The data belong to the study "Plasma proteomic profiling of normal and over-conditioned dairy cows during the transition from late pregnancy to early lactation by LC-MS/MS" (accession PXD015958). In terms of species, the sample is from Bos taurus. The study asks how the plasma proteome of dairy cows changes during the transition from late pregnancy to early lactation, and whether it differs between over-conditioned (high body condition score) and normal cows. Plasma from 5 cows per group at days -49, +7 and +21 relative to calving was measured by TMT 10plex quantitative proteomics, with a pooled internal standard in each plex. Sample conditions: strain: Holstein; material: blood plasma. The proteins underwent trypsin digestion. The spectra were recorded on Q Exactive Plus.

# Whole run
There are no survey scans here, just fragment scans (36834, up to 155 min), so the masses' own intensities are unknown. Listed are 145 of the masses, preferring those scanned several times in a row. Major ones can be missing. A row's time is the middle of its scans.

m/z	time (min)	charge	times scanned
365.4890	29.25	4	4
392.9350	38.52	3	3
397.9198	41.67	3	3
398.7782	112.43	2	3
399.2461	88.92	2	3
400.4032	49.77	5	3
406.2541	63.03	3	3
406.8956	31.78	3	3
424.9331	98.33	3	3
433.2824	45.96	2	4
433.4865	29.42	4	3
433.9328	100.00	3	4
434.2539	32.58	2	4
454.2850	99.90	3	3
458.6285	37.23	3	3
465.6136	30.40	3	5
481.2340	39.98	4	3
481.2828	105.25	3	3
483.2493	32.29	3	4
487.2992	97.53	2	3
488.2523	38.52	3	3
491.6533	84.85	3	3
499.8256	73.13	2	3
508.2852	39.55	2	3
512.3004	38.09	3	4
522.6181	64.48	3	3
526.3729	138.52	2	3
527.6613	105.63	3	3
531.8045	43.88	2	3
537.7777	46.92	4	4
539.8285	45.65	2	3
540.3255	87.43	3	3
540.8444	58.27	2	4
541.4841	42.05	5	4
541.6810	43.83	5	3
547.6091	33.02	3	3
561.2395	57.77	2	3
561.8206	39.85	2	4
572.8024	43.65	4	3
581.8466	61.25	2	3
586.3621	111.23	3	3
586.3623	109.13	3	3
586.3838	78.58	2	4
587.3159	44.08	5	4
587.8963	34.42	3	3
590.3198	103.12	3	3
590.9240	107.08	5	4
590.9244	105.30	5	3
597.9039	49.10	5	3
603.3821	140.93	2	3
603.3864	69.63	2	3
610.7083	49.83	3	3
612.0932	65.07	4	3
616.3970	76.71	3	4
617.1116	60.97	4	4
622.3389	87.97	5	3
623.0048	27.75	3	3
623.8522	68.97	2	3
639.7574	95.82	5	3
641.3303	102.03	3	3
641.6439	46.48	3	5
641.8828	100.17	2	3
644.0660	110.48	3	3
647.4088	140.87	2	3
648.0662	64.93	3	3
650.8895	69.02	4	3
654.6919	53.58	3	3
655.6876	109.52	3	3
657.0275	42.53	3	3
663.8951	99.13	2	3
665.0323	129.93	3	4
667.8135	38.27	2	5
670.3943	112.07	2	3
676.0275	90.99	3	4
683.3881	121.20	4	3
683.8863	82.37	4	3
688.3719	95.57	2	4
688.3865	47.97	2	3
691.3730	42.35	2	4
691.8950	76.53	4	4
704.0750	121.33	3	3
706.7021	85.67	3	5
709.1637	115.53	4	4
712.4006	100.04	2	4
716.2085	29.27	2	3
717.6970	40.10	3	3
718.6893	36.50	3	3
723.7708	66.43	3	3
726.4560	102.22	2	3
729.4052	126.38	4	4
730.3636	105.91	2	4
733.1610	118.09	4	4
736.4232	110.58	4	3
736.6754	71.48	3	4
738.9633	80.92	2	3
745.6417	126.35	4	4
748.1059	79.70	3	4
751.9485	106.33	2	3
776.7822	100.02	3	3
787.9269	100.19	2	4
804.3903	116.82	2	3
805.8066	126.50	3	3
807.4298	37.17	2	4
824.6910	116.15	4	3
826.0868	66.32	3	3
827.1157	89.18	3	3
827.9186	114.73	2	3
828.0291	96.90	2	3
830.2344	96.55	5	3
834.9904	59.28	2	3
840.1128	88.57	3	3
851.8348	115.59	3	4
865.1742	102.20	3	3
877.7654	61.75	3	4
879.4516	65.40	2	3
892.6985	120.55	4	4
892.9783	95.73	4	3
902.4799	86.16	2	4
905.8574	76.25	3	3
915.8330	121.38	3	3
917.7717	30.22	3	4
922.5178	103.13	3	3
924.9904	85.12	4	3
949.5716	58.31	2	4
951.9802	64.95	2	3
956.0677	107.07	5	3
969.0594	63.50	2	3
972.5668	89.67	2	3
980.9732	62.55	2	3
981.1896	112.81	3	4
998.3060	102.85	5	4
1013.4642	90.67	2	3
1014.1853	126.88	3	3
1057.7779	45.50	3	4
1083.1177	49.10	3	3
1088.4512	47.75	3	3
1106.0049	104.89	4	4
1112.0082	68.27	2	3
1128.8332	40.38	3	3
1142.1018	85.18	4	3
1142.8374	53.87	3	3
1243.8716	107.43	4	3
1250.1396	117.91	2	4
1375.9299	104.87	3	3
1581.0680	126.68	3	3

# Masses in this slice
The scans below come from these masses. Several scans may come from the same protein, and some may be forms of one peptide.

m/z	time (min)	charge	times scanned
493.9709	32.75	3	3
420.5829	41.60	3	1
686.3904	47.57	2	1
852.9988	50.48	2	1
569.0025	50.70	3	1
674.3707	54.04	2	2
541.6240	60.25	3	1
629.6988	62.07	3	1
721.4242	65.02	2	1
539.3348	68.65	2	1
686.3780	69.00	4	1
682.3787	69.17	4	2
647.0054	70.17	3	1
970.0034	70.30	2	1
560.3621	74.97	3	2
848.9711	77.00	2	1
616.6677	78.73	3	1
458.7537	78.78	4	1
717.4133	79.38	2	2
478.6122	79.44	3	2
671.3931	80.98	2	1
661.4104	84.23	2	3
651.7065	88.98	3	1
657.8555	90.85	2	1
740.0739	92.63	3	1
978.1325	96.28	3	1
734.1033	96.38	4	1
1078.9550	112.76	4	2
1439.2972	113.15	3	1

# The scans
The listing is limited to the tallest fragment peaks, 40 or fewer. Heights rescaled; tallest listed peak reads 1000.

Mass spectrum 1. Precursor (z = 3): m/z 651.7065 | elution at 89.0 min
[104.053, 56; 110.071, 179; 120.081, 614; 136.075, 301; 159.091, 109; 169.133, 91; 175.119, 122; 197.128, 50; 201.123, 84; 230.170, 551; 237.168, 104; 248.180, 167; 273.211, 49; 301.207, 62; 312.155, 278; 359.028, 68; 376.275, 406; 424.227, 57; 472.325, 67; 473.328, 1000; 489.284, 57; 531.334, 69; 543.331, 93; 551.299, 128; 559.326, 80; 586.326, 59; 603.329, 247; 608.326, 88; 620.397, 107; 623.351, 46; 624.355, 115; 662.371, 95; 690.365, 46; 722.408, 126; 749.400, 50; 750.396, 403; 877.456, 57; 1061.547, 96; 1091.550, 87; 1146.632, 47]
Matched peaks:
104.053 imm(M)
136.075 imm(Y)
230.170 cleaved tag
237.168 y2++
376.275 y1+
473.328 y2+
531.334 b3+
662.371 b4+
749.400 b5+
877.456 b6+
1091.550 b8+
Rank 1: (+229.16)-SLTMSQVDLYIPK(+229.16) (fairly confident)
Likely interfering peptide: (+229.16)-ATSNFPVDLSAFPK(+229.16), charge 3, m/z 651.37; its peaks: b3+ 489.284, b4+ 603.329, y3+ 620.397, b5+ 750.396, b8+ 1061.547

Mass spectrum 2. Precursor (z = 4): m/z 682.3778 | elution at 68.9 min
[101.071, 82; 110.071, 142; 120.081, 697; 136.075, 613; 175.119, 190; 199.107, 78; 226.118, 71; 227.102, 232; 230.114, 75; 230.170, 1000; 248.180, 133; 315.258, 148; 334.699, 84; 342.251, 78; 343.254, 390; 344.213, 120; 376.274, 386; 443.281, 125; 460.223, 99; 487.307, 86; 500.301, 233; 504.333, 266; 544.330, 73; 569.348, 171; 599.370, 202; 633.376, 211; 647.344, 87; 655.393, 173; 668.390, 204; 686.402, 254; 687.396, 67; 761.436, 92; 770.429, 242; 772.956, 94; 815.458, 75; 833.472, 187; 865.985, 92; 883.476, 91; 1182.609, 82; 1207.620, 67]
Matched peaks:
101.071 imm(Q)
120.081 imm(F)
136.075 imm(Y)
199.107 PE-CO internal
227.102 PE internal
230.114 TQ internal
230.170 cleaved tag
344.213 b1+
376.274 y1+
443.281 b2+
487.307 y2-NH3+
500.301 b3+
504.333 y2+
544.330 ADK(+229.16) internal
599.370 b4+
633.376 y3+
668.390 b5-H2O+
686.402 b5+
761.436 y4+
770.429 b10++
772.956 y9++
815.458 b6-H2O+
833.472 b6+
865.985 y11++
883.476 b12++
Rank 1: (+229.16)-NVGVSFYADK(+229.16)PEVTQEQK(+229.16) (confident)

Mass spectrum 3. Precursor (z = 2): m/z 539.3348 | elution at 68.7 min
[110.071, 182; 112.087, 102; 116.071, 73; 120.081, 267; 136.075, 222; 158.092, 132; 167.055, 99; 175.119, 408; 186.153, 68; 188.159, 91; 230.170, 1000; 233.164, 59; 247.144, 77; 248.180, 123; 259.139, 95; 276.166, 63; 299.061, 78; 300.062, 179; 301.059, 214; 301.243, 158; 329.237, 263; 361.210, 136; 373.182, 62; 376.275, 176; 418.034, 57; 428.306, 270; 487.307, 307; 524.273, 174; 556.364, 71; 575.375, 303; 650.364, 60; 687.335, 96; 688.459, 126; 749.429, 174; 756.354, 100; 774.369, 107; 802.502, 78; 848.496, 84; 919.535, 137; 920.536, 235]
Matched peaks:
112.087 imm(R-NH3)
120.081 imm(F)
158.092 y1-NH3+
175.119 y1+
230.170 cleaved tag
259.139 y2-NH3+
276.166 y2+
301.243 a1+
329.237 b1+
373.182 y3-NH3+
428.306 b2+
575.375 b3+
650.364 y5+
688.459 b4+
749.429 y6+
802.502 b5+
Rank 1: (+229.16)-VVFLNTR (confident)

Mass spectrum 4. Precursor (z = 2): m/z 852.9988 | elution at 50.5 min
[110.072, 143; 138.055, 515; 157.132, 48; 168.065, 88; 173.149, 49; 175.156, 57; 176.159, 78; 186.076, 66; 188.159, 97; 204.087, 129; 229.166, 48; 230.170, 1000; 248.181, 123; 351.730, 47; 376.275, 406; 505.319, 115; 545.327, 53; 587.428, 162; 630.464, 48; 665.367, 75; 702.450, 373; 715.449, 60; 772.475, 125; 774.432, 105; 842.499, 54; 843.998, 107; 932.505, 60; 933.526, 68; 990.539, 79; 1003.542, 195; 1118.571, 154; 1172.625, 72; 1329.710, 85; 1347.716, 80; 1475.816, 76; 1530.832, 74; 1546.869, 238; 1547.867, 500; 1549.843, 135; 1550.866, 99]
Matched peaks:
230.170 cleaved tag
376.275 y1+
505.319 y2+
587.428 b1+
665.367 b8++
702.450 b2+
715.449 y4+
772.475 y5+
843.998 parent-H2O++
932.505 y6+
933.526 b4+
990.539 b5+
1003.542 y7+
1118.571 y8+
1329.710 b8+
Rank 1: (+229.16)-K(+229.16)DAC(+57.02)GPLEK(+229.16) (confident)

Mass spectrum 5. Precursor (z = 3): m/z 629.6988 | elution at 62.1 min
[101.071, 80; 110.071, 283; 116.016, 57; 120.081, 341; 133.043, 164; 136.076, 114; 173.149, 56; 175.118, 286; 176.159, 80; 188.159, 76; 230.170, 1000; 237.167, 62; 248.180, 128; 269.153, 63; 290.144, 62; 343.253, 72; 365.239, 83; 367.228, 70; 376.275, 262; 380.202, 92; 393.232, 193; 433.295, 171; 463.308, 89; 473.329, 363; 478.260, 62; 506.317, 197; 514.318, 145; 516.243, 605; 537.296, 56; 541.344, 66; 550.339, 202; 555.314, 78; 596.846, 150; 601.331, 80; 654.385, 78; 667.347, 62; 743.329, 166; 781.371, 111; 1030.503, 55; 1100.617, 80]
Matched peaks:
101.071 imm(Q)
110.071 imm(H)
120.081 imm(F)
230.170 cleaved tag
237.167 y2++
376.275 y1+
380.202 b5++
473.329 y2+
478.260 b7-H2O++
Rank 1: (+229.16)-THFSGITQEALPK(+229.16) (fairly confident)

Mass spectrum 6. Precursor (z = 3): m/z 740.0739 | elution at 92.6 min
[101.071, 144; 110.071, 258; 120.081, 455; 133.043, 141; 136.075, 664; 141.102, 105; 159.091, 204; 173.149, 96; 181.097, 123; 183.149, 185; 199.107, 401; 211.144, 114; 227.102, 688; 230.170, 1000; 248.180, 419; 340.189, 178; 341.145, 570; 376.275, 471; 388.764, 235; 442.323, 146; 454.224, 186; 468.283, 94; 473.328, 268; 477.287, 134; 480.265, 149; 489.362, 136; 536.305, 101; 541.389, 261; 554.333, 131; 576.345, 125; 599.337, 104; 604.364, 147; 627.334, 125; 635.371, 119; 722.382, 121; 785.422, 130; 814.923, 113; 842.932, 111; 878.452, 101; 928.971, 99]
Matched peaks: -
Rank 1: not identified

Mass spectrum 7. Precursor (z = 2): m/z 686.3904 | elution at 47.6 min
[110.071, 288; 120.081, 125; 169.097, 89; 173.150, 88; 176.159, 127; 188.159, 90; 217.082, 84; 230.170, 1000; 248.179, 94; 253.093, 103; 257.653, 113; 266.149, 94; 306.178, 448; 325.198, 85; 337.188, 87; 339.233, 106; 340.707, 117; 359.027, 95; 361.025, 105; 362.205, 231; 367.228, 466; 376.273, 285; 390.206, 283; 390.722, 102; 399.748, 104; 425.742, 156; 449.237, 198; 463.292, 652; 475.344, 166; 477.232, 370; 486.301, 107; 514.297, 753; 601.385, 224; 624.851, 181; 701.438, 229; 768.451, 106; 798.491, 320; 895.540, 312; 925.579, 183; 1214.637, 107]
Matched peaks:
230.170 cleaved tag
362.205 a1+
376.273 y1+
399.748 y5++
449.237 a2+
475.344 y2+
477.232 b2+
701.438 y4+
798.491 y5+
895.540 y6+
Rank 1: (+229.16)-C(+57.02)SPPPEVK(+229.16) (confident)

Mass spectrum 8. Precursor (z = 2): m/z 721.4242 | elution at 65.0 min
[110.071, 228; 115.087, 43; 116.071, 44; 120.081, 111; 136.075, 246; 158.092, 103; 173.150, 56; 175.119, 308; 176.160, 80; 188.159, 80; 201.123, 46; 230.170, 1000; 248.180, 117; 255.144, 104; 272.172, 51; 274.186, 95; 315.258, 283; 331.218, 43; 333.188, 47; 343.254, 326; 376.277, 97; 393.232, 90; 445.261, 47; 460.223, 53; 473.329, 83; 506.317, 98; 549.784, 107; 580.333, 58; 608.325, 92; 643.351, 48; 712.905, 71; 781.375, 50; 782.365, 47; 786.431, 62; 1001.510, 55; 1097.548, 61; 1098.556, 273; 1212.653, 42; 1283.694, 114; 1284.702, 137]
Matched peaks:
158.092 y1-NH3+
175.119 y1+
230.170 cleaved tag
255.144 y2-NH3+
272.172 y2+
315.258 a1+
343.254 b1+
712.905 parent-NH3++
786.431 b5+
Rank 1: (+229.16)-LSNNQLASLPR (fairly confident)

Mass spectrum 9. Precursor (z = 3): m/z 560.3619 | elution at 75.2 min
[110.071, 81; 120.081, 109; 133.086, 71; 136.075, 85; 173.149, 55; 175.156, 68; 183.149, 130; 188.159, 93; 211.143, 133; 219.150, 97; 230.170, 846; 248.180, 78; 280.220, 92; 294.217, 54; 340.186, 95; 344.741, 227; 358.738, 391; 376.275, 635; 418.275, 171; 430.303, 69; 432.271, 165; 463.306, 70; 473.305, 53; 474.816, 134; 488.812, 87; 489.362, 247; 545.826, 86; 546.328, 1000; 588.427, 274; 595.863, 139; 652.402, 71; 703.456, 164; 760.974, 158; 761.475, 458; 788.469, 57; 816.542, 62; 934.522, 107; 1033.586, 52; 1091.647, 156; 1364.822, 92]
Matched peaks:
120.081 imm(F)
230.170 cleaved tag
294.217 b1++
358.738 b2++
376.275 y1+
432.271 b3++
473.305 y6-H2O++
488.812 b4++
489.362 y2+
546.328 b5++
588.427 y3+
595.863 b6++
652.402 b7++
703.456 y4+
816.542 y5+
1091.647 b5+
Rank 1: (+229.16)-K(+229.16)EFLDVIK(+229.16) (confident)

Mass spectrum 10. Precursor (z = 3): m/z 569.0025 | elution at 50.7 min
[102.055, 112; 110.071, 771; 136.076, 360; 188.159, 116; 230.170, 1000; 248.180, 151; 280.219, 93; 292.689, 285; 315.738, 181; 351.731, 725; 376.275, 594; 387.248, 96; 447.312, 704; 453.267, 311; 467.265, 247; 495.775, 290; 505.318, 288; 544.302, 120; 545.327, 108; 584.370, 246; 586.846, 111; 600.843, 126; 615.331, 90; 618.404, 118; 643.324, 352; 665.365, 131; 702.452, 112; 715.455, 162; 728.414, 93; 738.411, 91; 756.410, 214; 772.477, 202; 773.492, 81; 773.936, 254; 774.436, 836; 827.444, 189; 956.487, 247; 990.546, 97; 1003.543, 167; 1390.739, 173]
The same neutral mass as scan 4, in a different charge state and at about the same time. The peaks in common include that scan's b2+, b5+, b8++, y1+, y2+, y4+, y5+ and y7+.
Matched peaks:
102.055 imm(E)
230.170 cleaved tag
351.731 b2++
376.275 y1+
387.248 b3++
467.265 b4++
495.775 b5++
505.318 y2+
544.302 b6++
600.843 b7++
618.404 y3+
665.365 b8++
702.452 b2+
715.455 y4+
772.477 y5+
773.492 b3+
990.546 b5+
1003.543 y7+
Rank 1: (+229.16)-K(+229.16)DAC(+57.02)GPLEK(+229.16) (confident)

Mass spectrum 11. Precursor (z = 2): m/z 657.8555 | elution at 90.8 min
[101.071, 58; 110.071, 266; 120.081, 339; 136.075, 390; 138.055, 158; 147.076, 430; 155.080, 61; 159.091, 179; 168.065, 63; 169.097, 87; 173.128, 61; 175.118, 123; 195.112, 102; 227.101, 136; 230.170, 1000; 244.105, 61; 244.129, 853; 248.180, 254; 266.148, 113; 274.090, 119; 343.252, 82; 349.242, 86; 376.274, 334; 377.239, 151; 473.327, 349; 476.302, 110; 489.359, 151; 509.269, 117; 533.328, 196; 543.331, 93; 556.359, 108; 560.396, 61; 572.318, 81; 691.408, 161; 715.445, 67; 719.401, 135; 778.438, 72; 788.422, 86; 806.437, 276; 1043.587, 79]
Matched peaks:
101.071 imm(Q)
120.081 imm(F)
147.076 y1+
159.091 imm(W)
169.097 PA internal
195.112 PP internal
227.101 y2-NH3+
230.170 cleaved tag
244.105 GW internal
244.129 y2+
266.148 PPA internal
349.242 a1+
377.239 b1+
476.302 b2+
509.269 y5+
533.328 b3+
691.408 a4+
719.401 b4+
778.438 a5+
788.422 b5-H2O+
806.437 b5+
Rank 1: (+229.16)-FVGWSPPAPQ (confident)

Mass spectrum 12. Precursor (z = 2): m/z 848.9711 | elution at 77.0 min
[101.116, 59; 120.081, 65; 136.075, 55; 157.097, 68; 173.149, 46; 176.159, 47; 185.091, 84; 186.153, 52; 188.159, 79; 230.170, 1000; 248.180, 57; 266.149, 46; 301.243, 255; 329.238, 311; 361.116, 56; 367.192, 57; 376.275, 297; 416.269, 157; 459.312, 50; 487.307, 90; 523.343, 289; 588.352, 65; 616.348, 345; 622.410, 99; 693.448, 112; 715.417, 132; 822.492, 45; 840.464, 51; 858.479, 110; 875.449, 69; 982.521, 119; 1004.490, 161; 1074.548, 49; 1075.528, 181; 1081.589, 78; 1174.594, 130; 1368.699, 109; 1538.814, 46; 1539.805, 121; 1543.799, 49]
Matched peaks:
120.081 imm(F)
230.170 cleaved tag
301.243 a1+
329.238 b1+
361.116 C(+57.02)EA internal
376.275 y1+
416.269 b2+
459.312 a3+
487.307 b3+
523.343 y2+
588.352 a4+
616.348 b4+
622.410 y3+
693.448 y4+
715.417 b5+
822.492 y5+
875.449 b6+
982.521 y6+
1004.490 b7+
1075.528 b8+
1081.589 y7+
1174.594 b9+
1368.699 y10+
Rank 1: (+229.16)-VSAEVC(+57.02)EAVFK(+229.16) (confident)

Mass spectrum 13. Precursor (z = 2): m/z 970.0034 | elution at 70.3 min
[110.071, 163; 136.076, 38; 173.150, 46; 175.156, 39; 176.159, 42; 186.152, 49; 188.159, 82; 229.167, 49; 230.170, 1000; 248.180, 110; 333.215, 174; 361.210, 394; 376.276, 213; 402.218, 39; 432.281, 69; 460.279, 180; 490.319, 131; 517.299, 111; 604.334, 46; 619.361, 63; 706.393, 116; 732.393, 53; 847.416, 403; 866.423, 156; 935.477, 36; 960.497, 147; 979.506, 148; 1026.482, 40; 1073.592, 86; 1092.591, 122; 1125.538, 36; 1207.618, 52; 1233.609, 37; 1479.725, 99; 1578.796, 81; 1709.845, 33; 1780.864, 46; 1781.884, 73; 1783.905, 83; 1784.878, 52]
Matched peaks:
230.170 cleaved tag
333.215 a1+
361.210 b1+
376.276 y1+
432.281 a2+
460.279 b2+
490.319 y2+
517.299 b3+
604.334 b4+
619.361 y3+
706.393 y4+
732.393 b5+
847.416 b6+
866.423 y5+
960.497 b7+
979.506 y6+
1073.592 b8+
1092.591 y7+
1207.618 y8+
1233.609 b9+
1479.725 y11+
1578.796 y12+
Rank 1: (+229.16)-MVGSQDILC(+57.02)SENK(+229.16) (confident)

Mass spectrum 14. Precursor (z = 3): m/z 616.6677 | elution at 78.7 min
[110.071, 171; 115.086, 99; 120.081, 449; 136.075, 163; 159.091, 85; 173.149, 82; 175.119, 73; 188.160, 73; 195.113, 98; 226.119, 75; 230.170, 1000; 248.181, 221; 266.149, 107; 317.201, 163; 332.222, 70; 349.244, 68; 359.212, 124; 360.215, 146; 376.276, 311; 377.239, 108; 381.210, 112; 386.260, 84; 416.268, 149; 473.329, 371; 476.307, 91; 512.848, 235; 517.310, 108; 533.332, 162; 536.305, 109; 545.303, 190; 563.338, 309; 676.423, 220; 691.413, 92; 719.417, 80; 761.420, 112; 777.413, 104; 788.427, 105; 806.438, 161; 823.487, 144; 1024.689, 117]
Matched peaks:
120.081 imm(F)
159.091 imm(W)
230.170 cleaved tag
266.149 PAP internal
349.244 a1+
376.276 y1+
377.239 b1+
381.210 y4++
476.307 b2+
533.332 b3+
536.305 y2+
691.413 a4+
719.417 b4+
761.420 y4+
788.427 b5-H2O+
806.438 b5+
Rank 1: (+229.16)-FVGWSP(+15.99)PAPQC(+57.02)K(+229.16) (doubtful) or (+229.16)-FVGWSPP(+15.99)APQC(+57.02)K(+229.16) (doubtful) or (+229.16)-FVGWSPPAP(+15.99)QC(+57.02)K(+229.16) (doubtful)
The peaks do not settle the modification site.

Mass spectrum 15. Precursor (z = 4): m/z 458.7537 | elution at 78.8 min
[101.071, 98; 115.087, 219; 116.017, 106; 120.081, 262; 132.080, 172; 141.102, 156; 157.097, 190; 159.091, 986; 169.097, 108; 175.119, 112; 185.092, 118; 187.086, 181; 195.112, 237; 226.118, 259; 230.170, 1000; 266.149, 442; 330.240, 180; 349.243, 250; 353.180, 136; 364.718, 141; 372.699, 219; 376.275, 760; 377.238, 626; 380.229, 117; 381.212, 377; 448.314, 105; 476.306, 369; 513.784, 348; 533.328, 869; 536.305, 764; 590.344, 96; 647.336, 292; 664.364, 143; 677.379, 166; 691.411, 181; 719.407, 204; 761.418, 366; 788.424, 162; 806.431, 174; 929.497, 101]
Relative to scan 11, the neutral mass is about 517.29 Da heavier. The peaks in common include scan 11's b1+, b2+, b3+, b4+ and b5+. Moved by the same mass: scan 11's y1+ to 664.364 (y3+ here), y2+ to 761.418 (y4+ here).
Matched peaks:
101.071 imm(Q)
120.081 imm(F)
141.102 PA-CO internal
157.097 VG internal
159.091 imm(W)
169.097 PA internal
185.092 SP internal
195.112 PP internal
226.118 PQ internal
230.170 cleaved tag
266.149 PPA internal
349.243 a1+
353.180 SPPA internal
372.699 y4-NH3++
376.275 y1+
377.238 b1+
381.212 y4++
448.314 a2+
476.306 b2+
513.784 y7++
533.328 b3+
536.305 y2+
647.336 y3-NH3+
664.364 y3+
691.411 a4+
719.407 b4+
761.418 y4+
788.424 b5-H2O+
806.431 b5+
Rank 1: (+229.16)-FVGWSPPAPQC(+57.02)K(+229.16) (confident)

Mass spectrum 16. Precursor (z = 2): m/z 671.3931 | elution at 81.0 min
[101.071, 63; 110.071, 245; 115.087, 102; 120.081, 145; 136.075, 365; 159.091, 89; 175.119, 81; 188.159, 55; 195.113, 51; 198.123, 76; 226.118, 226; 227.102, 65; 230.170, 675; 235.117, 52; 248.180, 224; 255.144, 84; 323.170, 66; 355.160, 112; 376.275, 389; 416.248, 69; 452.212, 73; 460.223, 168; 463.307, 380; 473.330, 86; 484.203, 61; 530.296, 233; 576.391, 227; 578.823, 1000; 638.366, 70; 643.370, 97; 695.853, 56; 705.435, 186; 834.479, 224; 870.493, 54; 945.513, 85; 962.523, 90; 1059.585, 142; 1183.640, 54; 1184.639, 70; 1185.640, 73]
Matched peaks:
101.071 imm(Q)
159.091 imm(W)
175.119 y1+
230.170 cleaved tag
255.144 y2-NH3+
416.248 b1+
643.370 b3+
870.493 b5+
Rank 1: (+229.16)-WLNVQLSPR (fairly confident)

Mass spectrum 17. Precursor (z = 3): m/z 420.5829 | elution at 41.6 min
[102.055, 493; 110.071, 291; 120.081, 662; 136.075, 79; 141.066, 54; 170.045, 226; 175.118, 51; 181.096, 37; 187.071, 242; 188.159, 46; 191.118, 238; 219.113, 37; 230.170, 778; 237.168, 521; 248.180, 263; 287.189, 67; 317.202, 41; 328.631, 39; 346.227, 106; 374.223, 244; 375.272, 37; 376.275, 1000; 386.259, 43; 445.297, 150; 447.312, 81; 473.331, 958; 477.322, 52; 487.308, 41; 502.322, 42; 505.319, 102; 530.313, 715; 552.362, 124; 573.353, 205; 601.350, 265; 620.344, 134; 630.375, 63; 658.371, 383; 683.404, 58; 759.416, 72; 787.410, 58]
Matched peaks:
102.055 imm(E)
187.071 GE internal
230.170 cleaved tag
237.168 y2++
287.189 b1+
346.227 a2+
374.223 b2+
376.275 y1+
445.297 a3+
473.331 y2+
502.322 a4+
530.313 b4+
573.353 a5+
601.350 b5+
630.375 a6+
658.371 b6+
759.416 a7+
787.410 b7+
Rank 1: (+229.16)-GSVGAGEPK(+229.16) (confident)

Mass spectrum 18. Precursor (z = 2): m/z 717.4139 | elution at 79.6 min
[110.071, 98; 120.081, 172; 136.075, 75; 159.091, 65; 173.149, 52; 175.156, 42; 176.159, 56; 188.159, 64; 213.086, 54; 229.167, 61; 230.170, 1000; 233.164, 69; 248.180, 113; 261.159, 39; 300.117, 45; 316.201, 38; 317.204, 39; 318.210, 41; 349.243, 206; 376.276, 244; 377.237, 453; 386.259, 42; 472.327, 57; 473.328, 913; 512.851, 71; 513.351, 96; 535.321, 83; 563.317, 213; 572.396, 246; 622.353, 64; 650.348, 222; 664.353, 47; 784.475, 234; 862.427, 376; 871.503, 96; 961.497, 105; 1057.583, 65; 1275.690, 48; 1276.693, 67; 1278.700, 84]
Matched peaks:
120.081 imm(F)
159.091 imm(W)
213.086 PD internal
230.170 cleaved tag
300.117 SPD internal
349.243 a1+
376.276 y1+
377.237 b1+
473.328 y2+
535.321 a2+
563.317 b2+
572.396 y3+
622.353 a3+
650.348 b3+
784.475 y5+
862.427 b5+
871.503 y6+
961.497 b6+
1057.583 y7+
Rank 1: (+229.16)-FWSPDVPK(+229.16) (confident)

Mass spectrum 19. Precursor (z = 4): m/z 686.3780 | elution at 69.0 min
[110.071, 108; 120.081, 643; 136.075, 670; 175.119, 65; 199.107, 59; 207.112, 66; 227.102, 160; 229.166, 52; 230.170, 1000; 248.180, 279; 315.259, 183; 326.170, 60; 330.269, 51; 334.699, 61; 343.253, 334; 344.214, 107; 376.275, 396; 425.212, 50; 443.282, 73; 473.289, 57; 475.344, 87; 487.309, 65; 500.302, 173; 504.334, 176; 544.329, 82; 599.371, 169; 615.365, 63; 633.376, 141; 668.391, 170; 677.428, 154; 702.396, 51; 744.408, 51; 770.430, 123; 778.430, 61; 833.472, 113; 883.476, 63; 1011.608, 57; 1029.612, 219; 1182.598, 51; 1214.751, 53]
Against scan 2, this peptide measures about 16.00 Da heavier. Recurring here: that scan's b2+, b3+, b4+, b6+, b10++, y1+, y2+ and y3+.
Matched peaks:
120.081 imm(F)
136.075 imm(Y)
230.170 cleaved tag
344.214 b1+
376.275 y1+
443.282 b2+
473.289 DK(+229.16) internal
487.309 y2-NH3+
500.302 b3+
504.334 y2+
544.329 ADK(+229.16) internal
599.371 b4+
615.365 y3-H2O+
633.376 y3+
668.391 b5-H2O+
744.408 y4-NH3+
770.430 b10++
833.472 b6+
1182.598 b9+
Rank 1: (+229.16)-NVGVSFYADK(+229.16)P(+15.99)EVTQEQK(+229.16) (tentative)

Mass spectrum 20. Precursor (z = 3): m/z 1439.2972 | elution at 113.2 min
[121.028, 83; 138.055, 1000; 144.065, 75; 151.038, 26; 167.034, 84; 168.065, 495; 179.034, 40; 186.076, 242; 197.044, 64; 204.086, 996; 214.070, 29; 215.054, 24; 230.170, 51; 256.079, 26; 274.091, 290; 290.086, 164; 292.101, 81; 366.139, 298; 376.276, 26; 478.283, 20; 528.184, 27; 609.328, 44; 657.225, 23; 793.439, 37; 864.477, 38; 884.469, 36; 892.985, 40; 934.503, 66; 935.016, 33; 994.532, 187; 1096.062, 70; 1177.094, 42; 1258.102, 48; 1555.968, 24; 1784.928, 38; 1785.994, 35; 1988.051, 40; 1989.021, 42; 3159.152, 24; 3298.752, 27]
Matched peaks:
138.055 ox HexNAc fragment
144.065 ox HexNAc fragment
168.065 ox HexNAc-2H2O
186.076 ox HexNAc-H2O
204.086 ox HexNAc
230.170 cleaved tag
274.091 ox NeuAc-H2O
292.101 ox NeuAc
366.139 ox HexHexNAc
376.276 y1+
478.283 b2+
528.184 ox Hex2HexNAc
609.328 b3+
657.225 ox HexHexNAcNeuAc
793.439 b5+
864.477 b6+
892.985 Y0++
994.532 Y1++
1096.062 Y2++
1177.094 Y3++
1258.102 Y4++
1988.051 Y1+
Rank 1: (+229.16)-TFMLAASWNGTK(+229.16), glycosylated (about 2530 Da of glycan, composition uncertain), taking the precursor as the M+1 isotope peak (fairly confident)

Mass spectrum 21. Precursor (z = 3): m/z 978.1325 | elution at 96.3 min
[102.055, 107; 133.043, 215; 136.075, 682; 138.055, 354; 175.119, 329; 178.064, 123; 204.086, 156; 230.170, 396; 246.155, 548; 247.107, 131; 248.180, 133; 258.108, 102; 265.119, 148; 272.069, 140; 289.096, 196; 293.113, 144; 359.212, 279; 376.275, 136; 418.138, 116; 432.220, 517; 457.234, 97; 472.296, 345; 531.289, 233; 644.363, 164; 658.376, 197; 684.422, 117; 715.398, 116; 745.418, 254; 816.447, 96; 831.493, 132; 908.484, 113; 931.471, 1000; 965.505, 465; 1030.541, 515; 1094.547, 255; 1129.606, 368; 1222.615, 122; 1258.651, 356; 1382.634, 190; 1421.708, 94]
Matched peaks:
102.055 imm(E)
133.043 imm(C(cam))
136.075 imm(Y)
175.119 y1+
230.170 cleaved tag
246.155 y2+
247.107 YT-H2O internal
258.108 QE internal
265.119 YT internal
289.096 C(+57.02)Q internal
293.113 EY internal
359.212 b1+
418.138 EC(+57.02)Q internal
432.220 y4+
472.296 b2+
531.289 y5+
658.376 b3+
715.398 b4+
745.418 y7+
816.447 b5+
908.484 y8+
931.471 b6+
965.505 y9+
1030.541 b7+
1094.547 y10+
1129.606 b8+
1222.615 y11+
1258.651 b9+
1382.634 y12+
1421.708 b10+
Rank 1: (+229.16)-EIWGTDVVEYEC(+57.02)QEGYTLVGEAR (confident)

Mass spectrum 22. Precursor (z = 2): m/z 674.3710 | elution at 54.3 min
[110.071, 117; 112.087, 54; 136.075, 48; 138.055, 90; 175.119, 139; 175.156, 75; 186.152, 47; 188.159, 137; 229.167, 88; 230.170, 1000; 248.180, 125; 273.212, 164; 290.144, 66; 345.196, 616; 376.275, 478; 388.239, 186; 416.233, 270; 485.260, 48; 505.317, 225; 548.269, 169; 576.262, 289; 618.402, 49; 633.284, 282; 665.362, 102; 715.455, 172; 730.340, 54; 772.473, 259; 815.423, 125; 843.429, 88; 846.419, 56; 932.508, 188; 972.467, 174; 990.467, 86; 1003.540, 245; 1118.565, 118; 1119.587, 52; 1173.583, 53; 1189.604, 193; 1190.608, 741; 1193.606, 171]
Relative to scan 4, this peptide measures about 357.26 Da lighter. Recurring here: scan 4's y1+, y2+, y4+, y5+, y6+ and y7+. Shifted by that mass: scan 4's b2+ to 345.196 (b1+ here), b4+ to 576.262 (b3+ here), b5+ to 633.284 (b4+ here), b8+ to 972.467 (b7+ here).
Matched peaks:
230.170 cleaved tag
345.196 b1+
376.275 y1+
388.239 a2+
416.233 b2+
505.317 y2+
548.269 a3+
576.262 b3+
618.402 y3+
633.284 b4+
665.362 parent-H2O++
715.455 y4+
730.340 b5+
772.473 y5+
815.423 a6+
843.429 b6+
932.508 y6+
972.467 b7+
1003.540 y7+
Rank 1: (+229.16)-DAC(+57.02)GPLEK(+229.16) (confident)

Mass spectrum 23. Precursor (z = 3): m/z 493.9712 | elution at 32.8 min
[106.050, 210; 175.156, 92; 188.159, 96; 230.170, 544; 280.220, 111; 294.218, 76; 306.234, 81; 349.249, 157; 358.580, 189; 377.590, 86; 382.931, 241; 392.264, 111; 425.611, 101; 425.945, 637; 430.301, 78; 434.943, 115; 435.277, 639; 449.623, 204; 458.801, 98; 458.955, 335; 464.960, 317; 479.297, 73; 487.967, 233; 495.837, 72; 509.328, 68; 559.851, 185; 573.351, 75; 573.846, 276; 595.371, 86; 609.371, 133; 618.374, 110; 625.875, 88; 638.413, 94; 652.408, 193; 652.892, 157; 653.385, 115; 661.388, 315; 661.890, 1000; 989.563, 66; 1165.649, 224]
Matched peaks:
106.050 y1+
230.170 cleaved tag
294.218 b1++
487.967 parent-H2O+++
652.408 b5++
Rank 1: (+229.16)-K(+229.16)K(+229.16)ETEAS (fairly confident)

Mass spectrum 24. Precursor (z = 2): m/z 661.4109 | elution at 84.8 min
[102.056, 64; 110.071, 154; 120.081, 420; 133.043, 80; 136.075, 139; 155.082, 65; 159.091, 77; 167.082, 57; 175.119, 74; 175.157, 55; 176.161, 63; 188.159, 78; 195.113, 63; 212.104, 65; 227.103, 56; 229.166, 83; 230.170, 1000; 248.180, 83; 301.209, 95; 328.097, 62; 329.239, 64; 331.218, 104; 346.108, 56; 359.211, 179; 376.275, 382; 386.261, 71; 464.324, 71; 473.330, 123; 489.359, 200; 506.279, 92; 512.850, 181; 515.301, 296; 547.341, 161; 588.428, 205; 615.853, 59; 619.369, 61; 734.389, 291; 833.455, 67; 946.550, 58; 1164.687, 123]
Against scan 9, the neutral mass is about 357.26 Da lighter. Recurring here: that scan's y1+, y2+ and y3+. Shifted by that mass: that scan's b5+ to 734.389 (b4+ here).
Matched peaks:
102.056 imm(E)
120.081 imm(F)
230.170 cleaved tag
331.218 a1+
359.211 b1+
376.275 y1+
489.359 y2+
506.279 b2+
588.428 y3+
619.369 b3+
734.389 b4+
833.455 b5+
946.550 b6+
Rank 1: (+229.16)-EFLDVIK(+229.16) (confident)

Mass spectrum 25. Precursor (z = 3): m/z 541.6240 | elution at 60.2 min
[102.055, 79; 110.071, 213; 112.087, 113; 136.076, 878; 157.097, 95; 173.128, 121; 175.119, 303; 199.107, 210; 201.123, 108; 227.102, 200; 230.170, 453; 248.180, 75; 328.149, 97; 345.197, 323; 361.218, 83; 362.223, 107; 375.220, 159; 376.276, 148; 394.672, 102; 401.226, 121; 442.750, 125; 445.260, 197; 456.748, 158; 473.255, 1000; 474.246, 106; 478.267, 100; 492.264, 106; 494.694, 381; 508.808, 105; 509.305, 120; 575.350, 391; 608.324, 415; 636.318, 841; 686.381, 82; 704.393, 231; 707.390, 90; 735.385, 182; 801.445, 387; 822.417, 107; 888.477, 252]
Matched peaks:
102.055 imm(E)
112.087 imm(R-NH3)
136.076 imm(Y)
173.128 TV-CO internal
175.119 y1+
199.107 PE-CO internal
201.123 TV internal
227.102 PE internal
230.170 cleaved tag
328.149 PET internal
345.197 b1+
401.226 y7++
445.260 a2+
473.255 b2+
575.350 y5+
608.324 a3+
636.318 b3+
686.381 y6-H2O+
704.393 y6+
707.390 a4+
735.385 b4+
801.445 y7+
822.417 b5+
888.477 y8+
Rank 1: (+229.16)-DQYVSPETVTVR (confident)

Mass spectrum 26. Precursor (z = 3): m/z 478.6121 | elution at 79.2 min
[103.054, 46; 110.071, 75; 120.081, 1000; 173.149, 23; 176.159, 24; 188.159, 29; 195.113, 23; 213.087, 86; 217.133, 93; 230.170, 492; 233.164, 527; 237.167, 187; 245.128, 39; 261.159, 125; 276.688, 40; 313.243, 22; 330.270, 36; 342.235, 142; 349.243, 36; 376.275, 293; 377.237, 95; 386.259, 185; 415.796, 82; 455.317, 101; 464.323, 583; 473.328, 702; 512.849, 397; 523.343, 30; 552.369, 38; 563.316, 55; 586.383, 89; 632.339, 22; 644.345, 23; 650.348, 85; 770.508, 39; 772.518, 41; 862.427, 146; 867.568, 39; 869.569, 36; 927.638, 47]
Same neutral mass as scan 18, in a different charge state and at about the same time. Shared peaks include that scan's b1+, b2+, b3+, b5+, y1+ and y2+.
Matched peaks:
120.081 imm(F)
213.087 PD internal
230.170 cleaved tag
237.167 y2++
349.243 a1+
376.275 y1+
377.237 b1+
455.317 y2-H2O+
473.328 y2+
563.316 b2+
632.339 b3-H2O+
650.348 b3+
862.427 b5+
Rank 1: (+229.16)-FWSPDVPK(+229.16) (confident)

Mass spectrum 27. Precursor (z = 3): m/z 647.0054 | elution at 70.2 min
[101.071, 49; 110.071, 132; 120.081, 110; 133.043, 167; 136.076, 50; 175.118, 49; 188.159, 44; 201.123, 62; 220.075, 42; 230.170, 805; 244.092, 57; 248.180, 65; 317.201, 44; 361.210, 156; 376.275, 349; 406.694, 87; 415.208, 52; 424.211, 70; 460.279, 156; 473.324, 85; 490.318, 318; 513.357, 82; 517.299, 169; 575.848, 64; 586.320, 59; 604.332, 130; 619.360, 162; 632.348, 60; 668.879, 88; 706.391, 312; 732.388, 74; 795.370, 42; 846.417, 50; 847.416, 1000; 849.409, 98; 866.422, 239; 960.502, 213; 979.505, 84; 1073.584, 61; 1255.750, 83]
Same neutral mass as scan 13, at another charge and at about the same time. Recurring here: that scan's b7+, b8+, y1+, y2+, y3+, y4+, y5+ and y6+.
Matched peaks:
101.071 imm(Q)
133.043 imm(C(cam))
230.170 cleaved tag
244.092 QD internal
361.210 b1+
376.275 y1+
460.279 b2+
490.318 y2+
517.299 b3+
586.320 b4-H2O+
604.332 b4+
619.360 y3+
706.391 y4+
732.388 b5+
847.416 b6+
866.422 y5+
960.502 b7+
979.505 y6+
1073.584 b8+
Rank 1: (+229.16)-MVGSQDILC(+57.02)SENK(+229.16) (confident)

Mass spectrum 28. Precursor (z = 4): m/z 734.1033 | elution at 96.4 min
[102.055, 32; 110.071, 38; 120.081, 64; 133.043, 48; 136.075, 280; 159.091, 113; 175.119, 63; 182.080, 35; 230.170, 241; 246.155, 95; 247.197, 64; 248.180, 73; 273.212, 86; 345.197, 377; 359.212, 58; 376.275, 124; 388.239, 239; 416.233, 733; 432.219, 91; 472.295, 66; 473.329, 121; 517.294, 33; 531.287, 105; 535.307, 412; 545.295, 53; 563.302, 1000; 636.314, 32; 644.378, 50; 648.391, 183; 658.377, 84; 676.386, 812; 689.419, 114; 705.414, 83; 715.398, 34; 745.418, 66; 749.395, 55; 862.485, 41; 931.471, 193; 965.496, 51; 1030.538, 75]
Matched peaks:
102.055 imm(E)
133.043 imm(C(cam))
136.075 imm(Y)
159.091 imm(W)
175.119 y1+
230.170 cleaved tag
246.155 y2+
359.212 b1+
432.219 y4+
472.295 b2+
531.287 y5+
644.378 y6+
658.377 b3+
715.398 b4+
745.418 y7+
931.471 b6+
965.496 y9+
1030.538 b7+
Rank 1: (+229.16)-EIWGTDVVEYEC(+57.02)QEGYTLVGEAR as its M+1 isotope (confident)

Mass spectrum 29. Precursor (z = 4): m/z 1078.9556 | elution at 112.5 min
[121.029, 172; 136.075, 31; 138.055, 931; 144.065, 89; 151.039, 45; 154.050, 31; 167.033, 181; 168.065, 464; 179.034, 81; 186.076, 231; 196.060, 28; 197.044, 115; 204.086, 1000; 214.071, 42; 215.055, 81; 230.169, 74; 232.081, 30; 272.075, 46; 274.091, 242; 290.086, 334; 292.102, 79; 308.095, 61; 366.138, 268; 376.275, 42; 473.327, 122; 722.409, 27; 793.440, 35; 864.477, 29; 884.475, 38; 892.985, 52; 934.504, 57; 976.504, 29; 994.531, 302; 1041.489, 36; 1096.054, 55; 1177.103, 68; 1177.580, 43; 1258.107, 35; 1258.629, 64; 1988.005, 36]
Matched peaks:
138.055 ox HexNAc fragment
144.065 ox HexNAc fragment
168.065 ox HexNAc-2H2O
186.076 ox HexNAc-H2O
204.086 ox HexNAc
230.169 cleaved tag
274.091 ox NeuAc-H2O
290.086 ox NeuGc-H2O
292.102 ox NeuAc
308.095 ox NeuGc
366.138 ox HexHexNAc
376.275 y1+
722.409 b4+
793.440 b5+
864.477 b6+
892.985 Y0++
994.531 Y1++
1096.054 Y2++
1177.103 Y3++
1258.107 Y4++
Rank 1: (+229.16)-TFMLAASWNGTK(+229.16), glycosylated (about 2528 Da of glycan, composition uncertain) (fairly confident)

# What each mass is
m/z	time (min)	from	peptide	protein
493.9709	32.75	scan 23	(+229.16)-K(+229.16)K(+229.16)ETEAS	ORM1
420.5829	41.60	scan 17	(+229.16)-GSVGAGEPK(+229.16)	TTR
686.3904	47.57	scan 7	(+229.16)-C(+57.02)SPPPEVK(+229.16)	Sushi domain-containing protein (G3N0S9)
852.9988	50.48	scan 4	(+229.16)-K(+229.16)DAC(+57.02)GPLEK(+229.16)	ORM1
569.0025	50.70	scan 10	(+229.16)-K(+229.16)DAC(+57.02)GPLEK(+229.16)	ORM1
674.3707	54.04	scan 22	(+229.16)-DAC(+57.02)GPLEK(+229.16)	ORM1
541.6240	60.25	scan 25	(+229.16)-DQYVSPETVTVR	Sushi domain-containing protein (G3N0S9)
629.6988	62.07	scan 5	(+229.16)-THFSGITQEALPK(+229.16)	SERPINA6
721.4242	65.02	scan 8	(+229.16)-LSNNQLASLPR	CPN2
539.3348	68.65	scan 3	(+229.16)-VVFLNTR	CPN2
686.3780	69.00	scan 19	(+229.16)-NVGVSFYADK(+229.16)P(+15.99)EVTQEQK(+229.16) (uncertain)	ORM1, if the peptide is right
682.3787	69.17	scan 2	(+229.16)-NVGVSFYADK(+229.16)PEVTQEQK(+229.16)	ORM1
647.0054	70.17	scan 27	(+229.16)-MVGSQDILC(+57.02)SENK(+229.16)	Sushi domain-containing protein (G3N0S9)
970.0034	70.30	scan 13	(+229.16)-MVGSQDILC(+57.02)SENK(+229.16)	Sushi domain-containing protein (G3N0S9)
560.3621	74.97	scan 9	(+229.16)-K(+229.16)EFLDVIK(+229.16)	ORM1
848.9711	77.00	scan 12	(+229.16)-VSAEVC(+57.02)EAVFK(+229.16)	Sushi domain-containing protein (G3N0S9)
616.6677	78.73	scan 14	(+229.16)-FVGWSP(+15.99)PAPQC(+57.02)K(+229.16) (only a guess)	Sushi domain-containing protein (G3N0S9), if the peptide is right
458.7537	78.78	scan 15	(+229.16)-FVGWSPPAPQC(+57.02)K(+229.16)	Sushi domain-containing protein (G3N0S9)
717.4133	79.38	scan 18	(+229.16)-FWSPDVPK(+229.16)	Sushi domain-containing protein (G3N0S9)
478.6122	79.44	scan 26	(+229.16)-FWSPDVPK(+229.16)	Sushi domain-containing protein (G3N0S9)
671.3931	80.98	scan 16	(+229.16)-WLNVQLSPR	CPN2
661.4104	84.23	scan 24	(+229.16)-EFLDVIK(+229.16)	ORM1
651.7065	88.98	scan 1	(+229.16)-SLTMSQVDLYIPK(+229.16)	SERPINA6
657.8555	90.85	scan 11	(+229.16)-FVGWSPPAPQ	Sushi domain-containing protein (G3N0S9)
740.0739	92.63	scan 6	unlabelled	-
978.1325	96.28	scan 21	(+229.16)-EIWGTDVVEYEC(+57.02)QEGYTLVGEAR	Sushi domain-containing protein (G3N0S9)
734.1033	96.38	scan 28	(+229.16)-EIWGTDVVEYEC(+57.02)QEGYTLVGEAR as its M+1 isotope	Sushi domain-containing protein (G3N0S9)
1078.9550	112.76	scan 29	(+229.16)-TFMLAASWNGTK(+229.16), glycosylated (about 2528 Da of glycan, composition uncertain)	ORM1
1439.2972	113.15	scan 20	(+229.16)-TFMLAASWNGTK(+229.16) plus an N-glycan near 2530 Da; its composition is open, taking the precursor as the M+1 isotope peak	ORM1

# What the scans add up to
- Scans 1 and 5: 2 peptides of Corticosteroid-binding globulin (SERPINA6, E1BF81). These scans cover residues 290-302 and 328-340 of its 404 residues.
- Scans 2, 4, 9, 10, 20, 22, 23, 24 and 29: 7 peptides of Alpha-1-acid glycoprotein (ORM1, Q3SZR3). These scans cover residues 128-165, 181-189 and 196-202 of its 202 residues. Scan 19 may belong here too.
- Scans 3, 8 and 16: 3 peptides of Carboxypeptidase N subunit 2 (CPN2, A6QP30). These scans cover residues 78-84, 200-210 and 502-510 of its 548 residues.
- Scans 7, 11, 12, 13, 15, 18, 21, 25, 26, 27 and 28: 8 peptides of Sushi domain-containing protein (G3N0S9). These scans cover residues 27-34, 44-66, 71-82, 100-111, 118-138 and 142-152 of its 192 residues. Scan 14 may belong here too.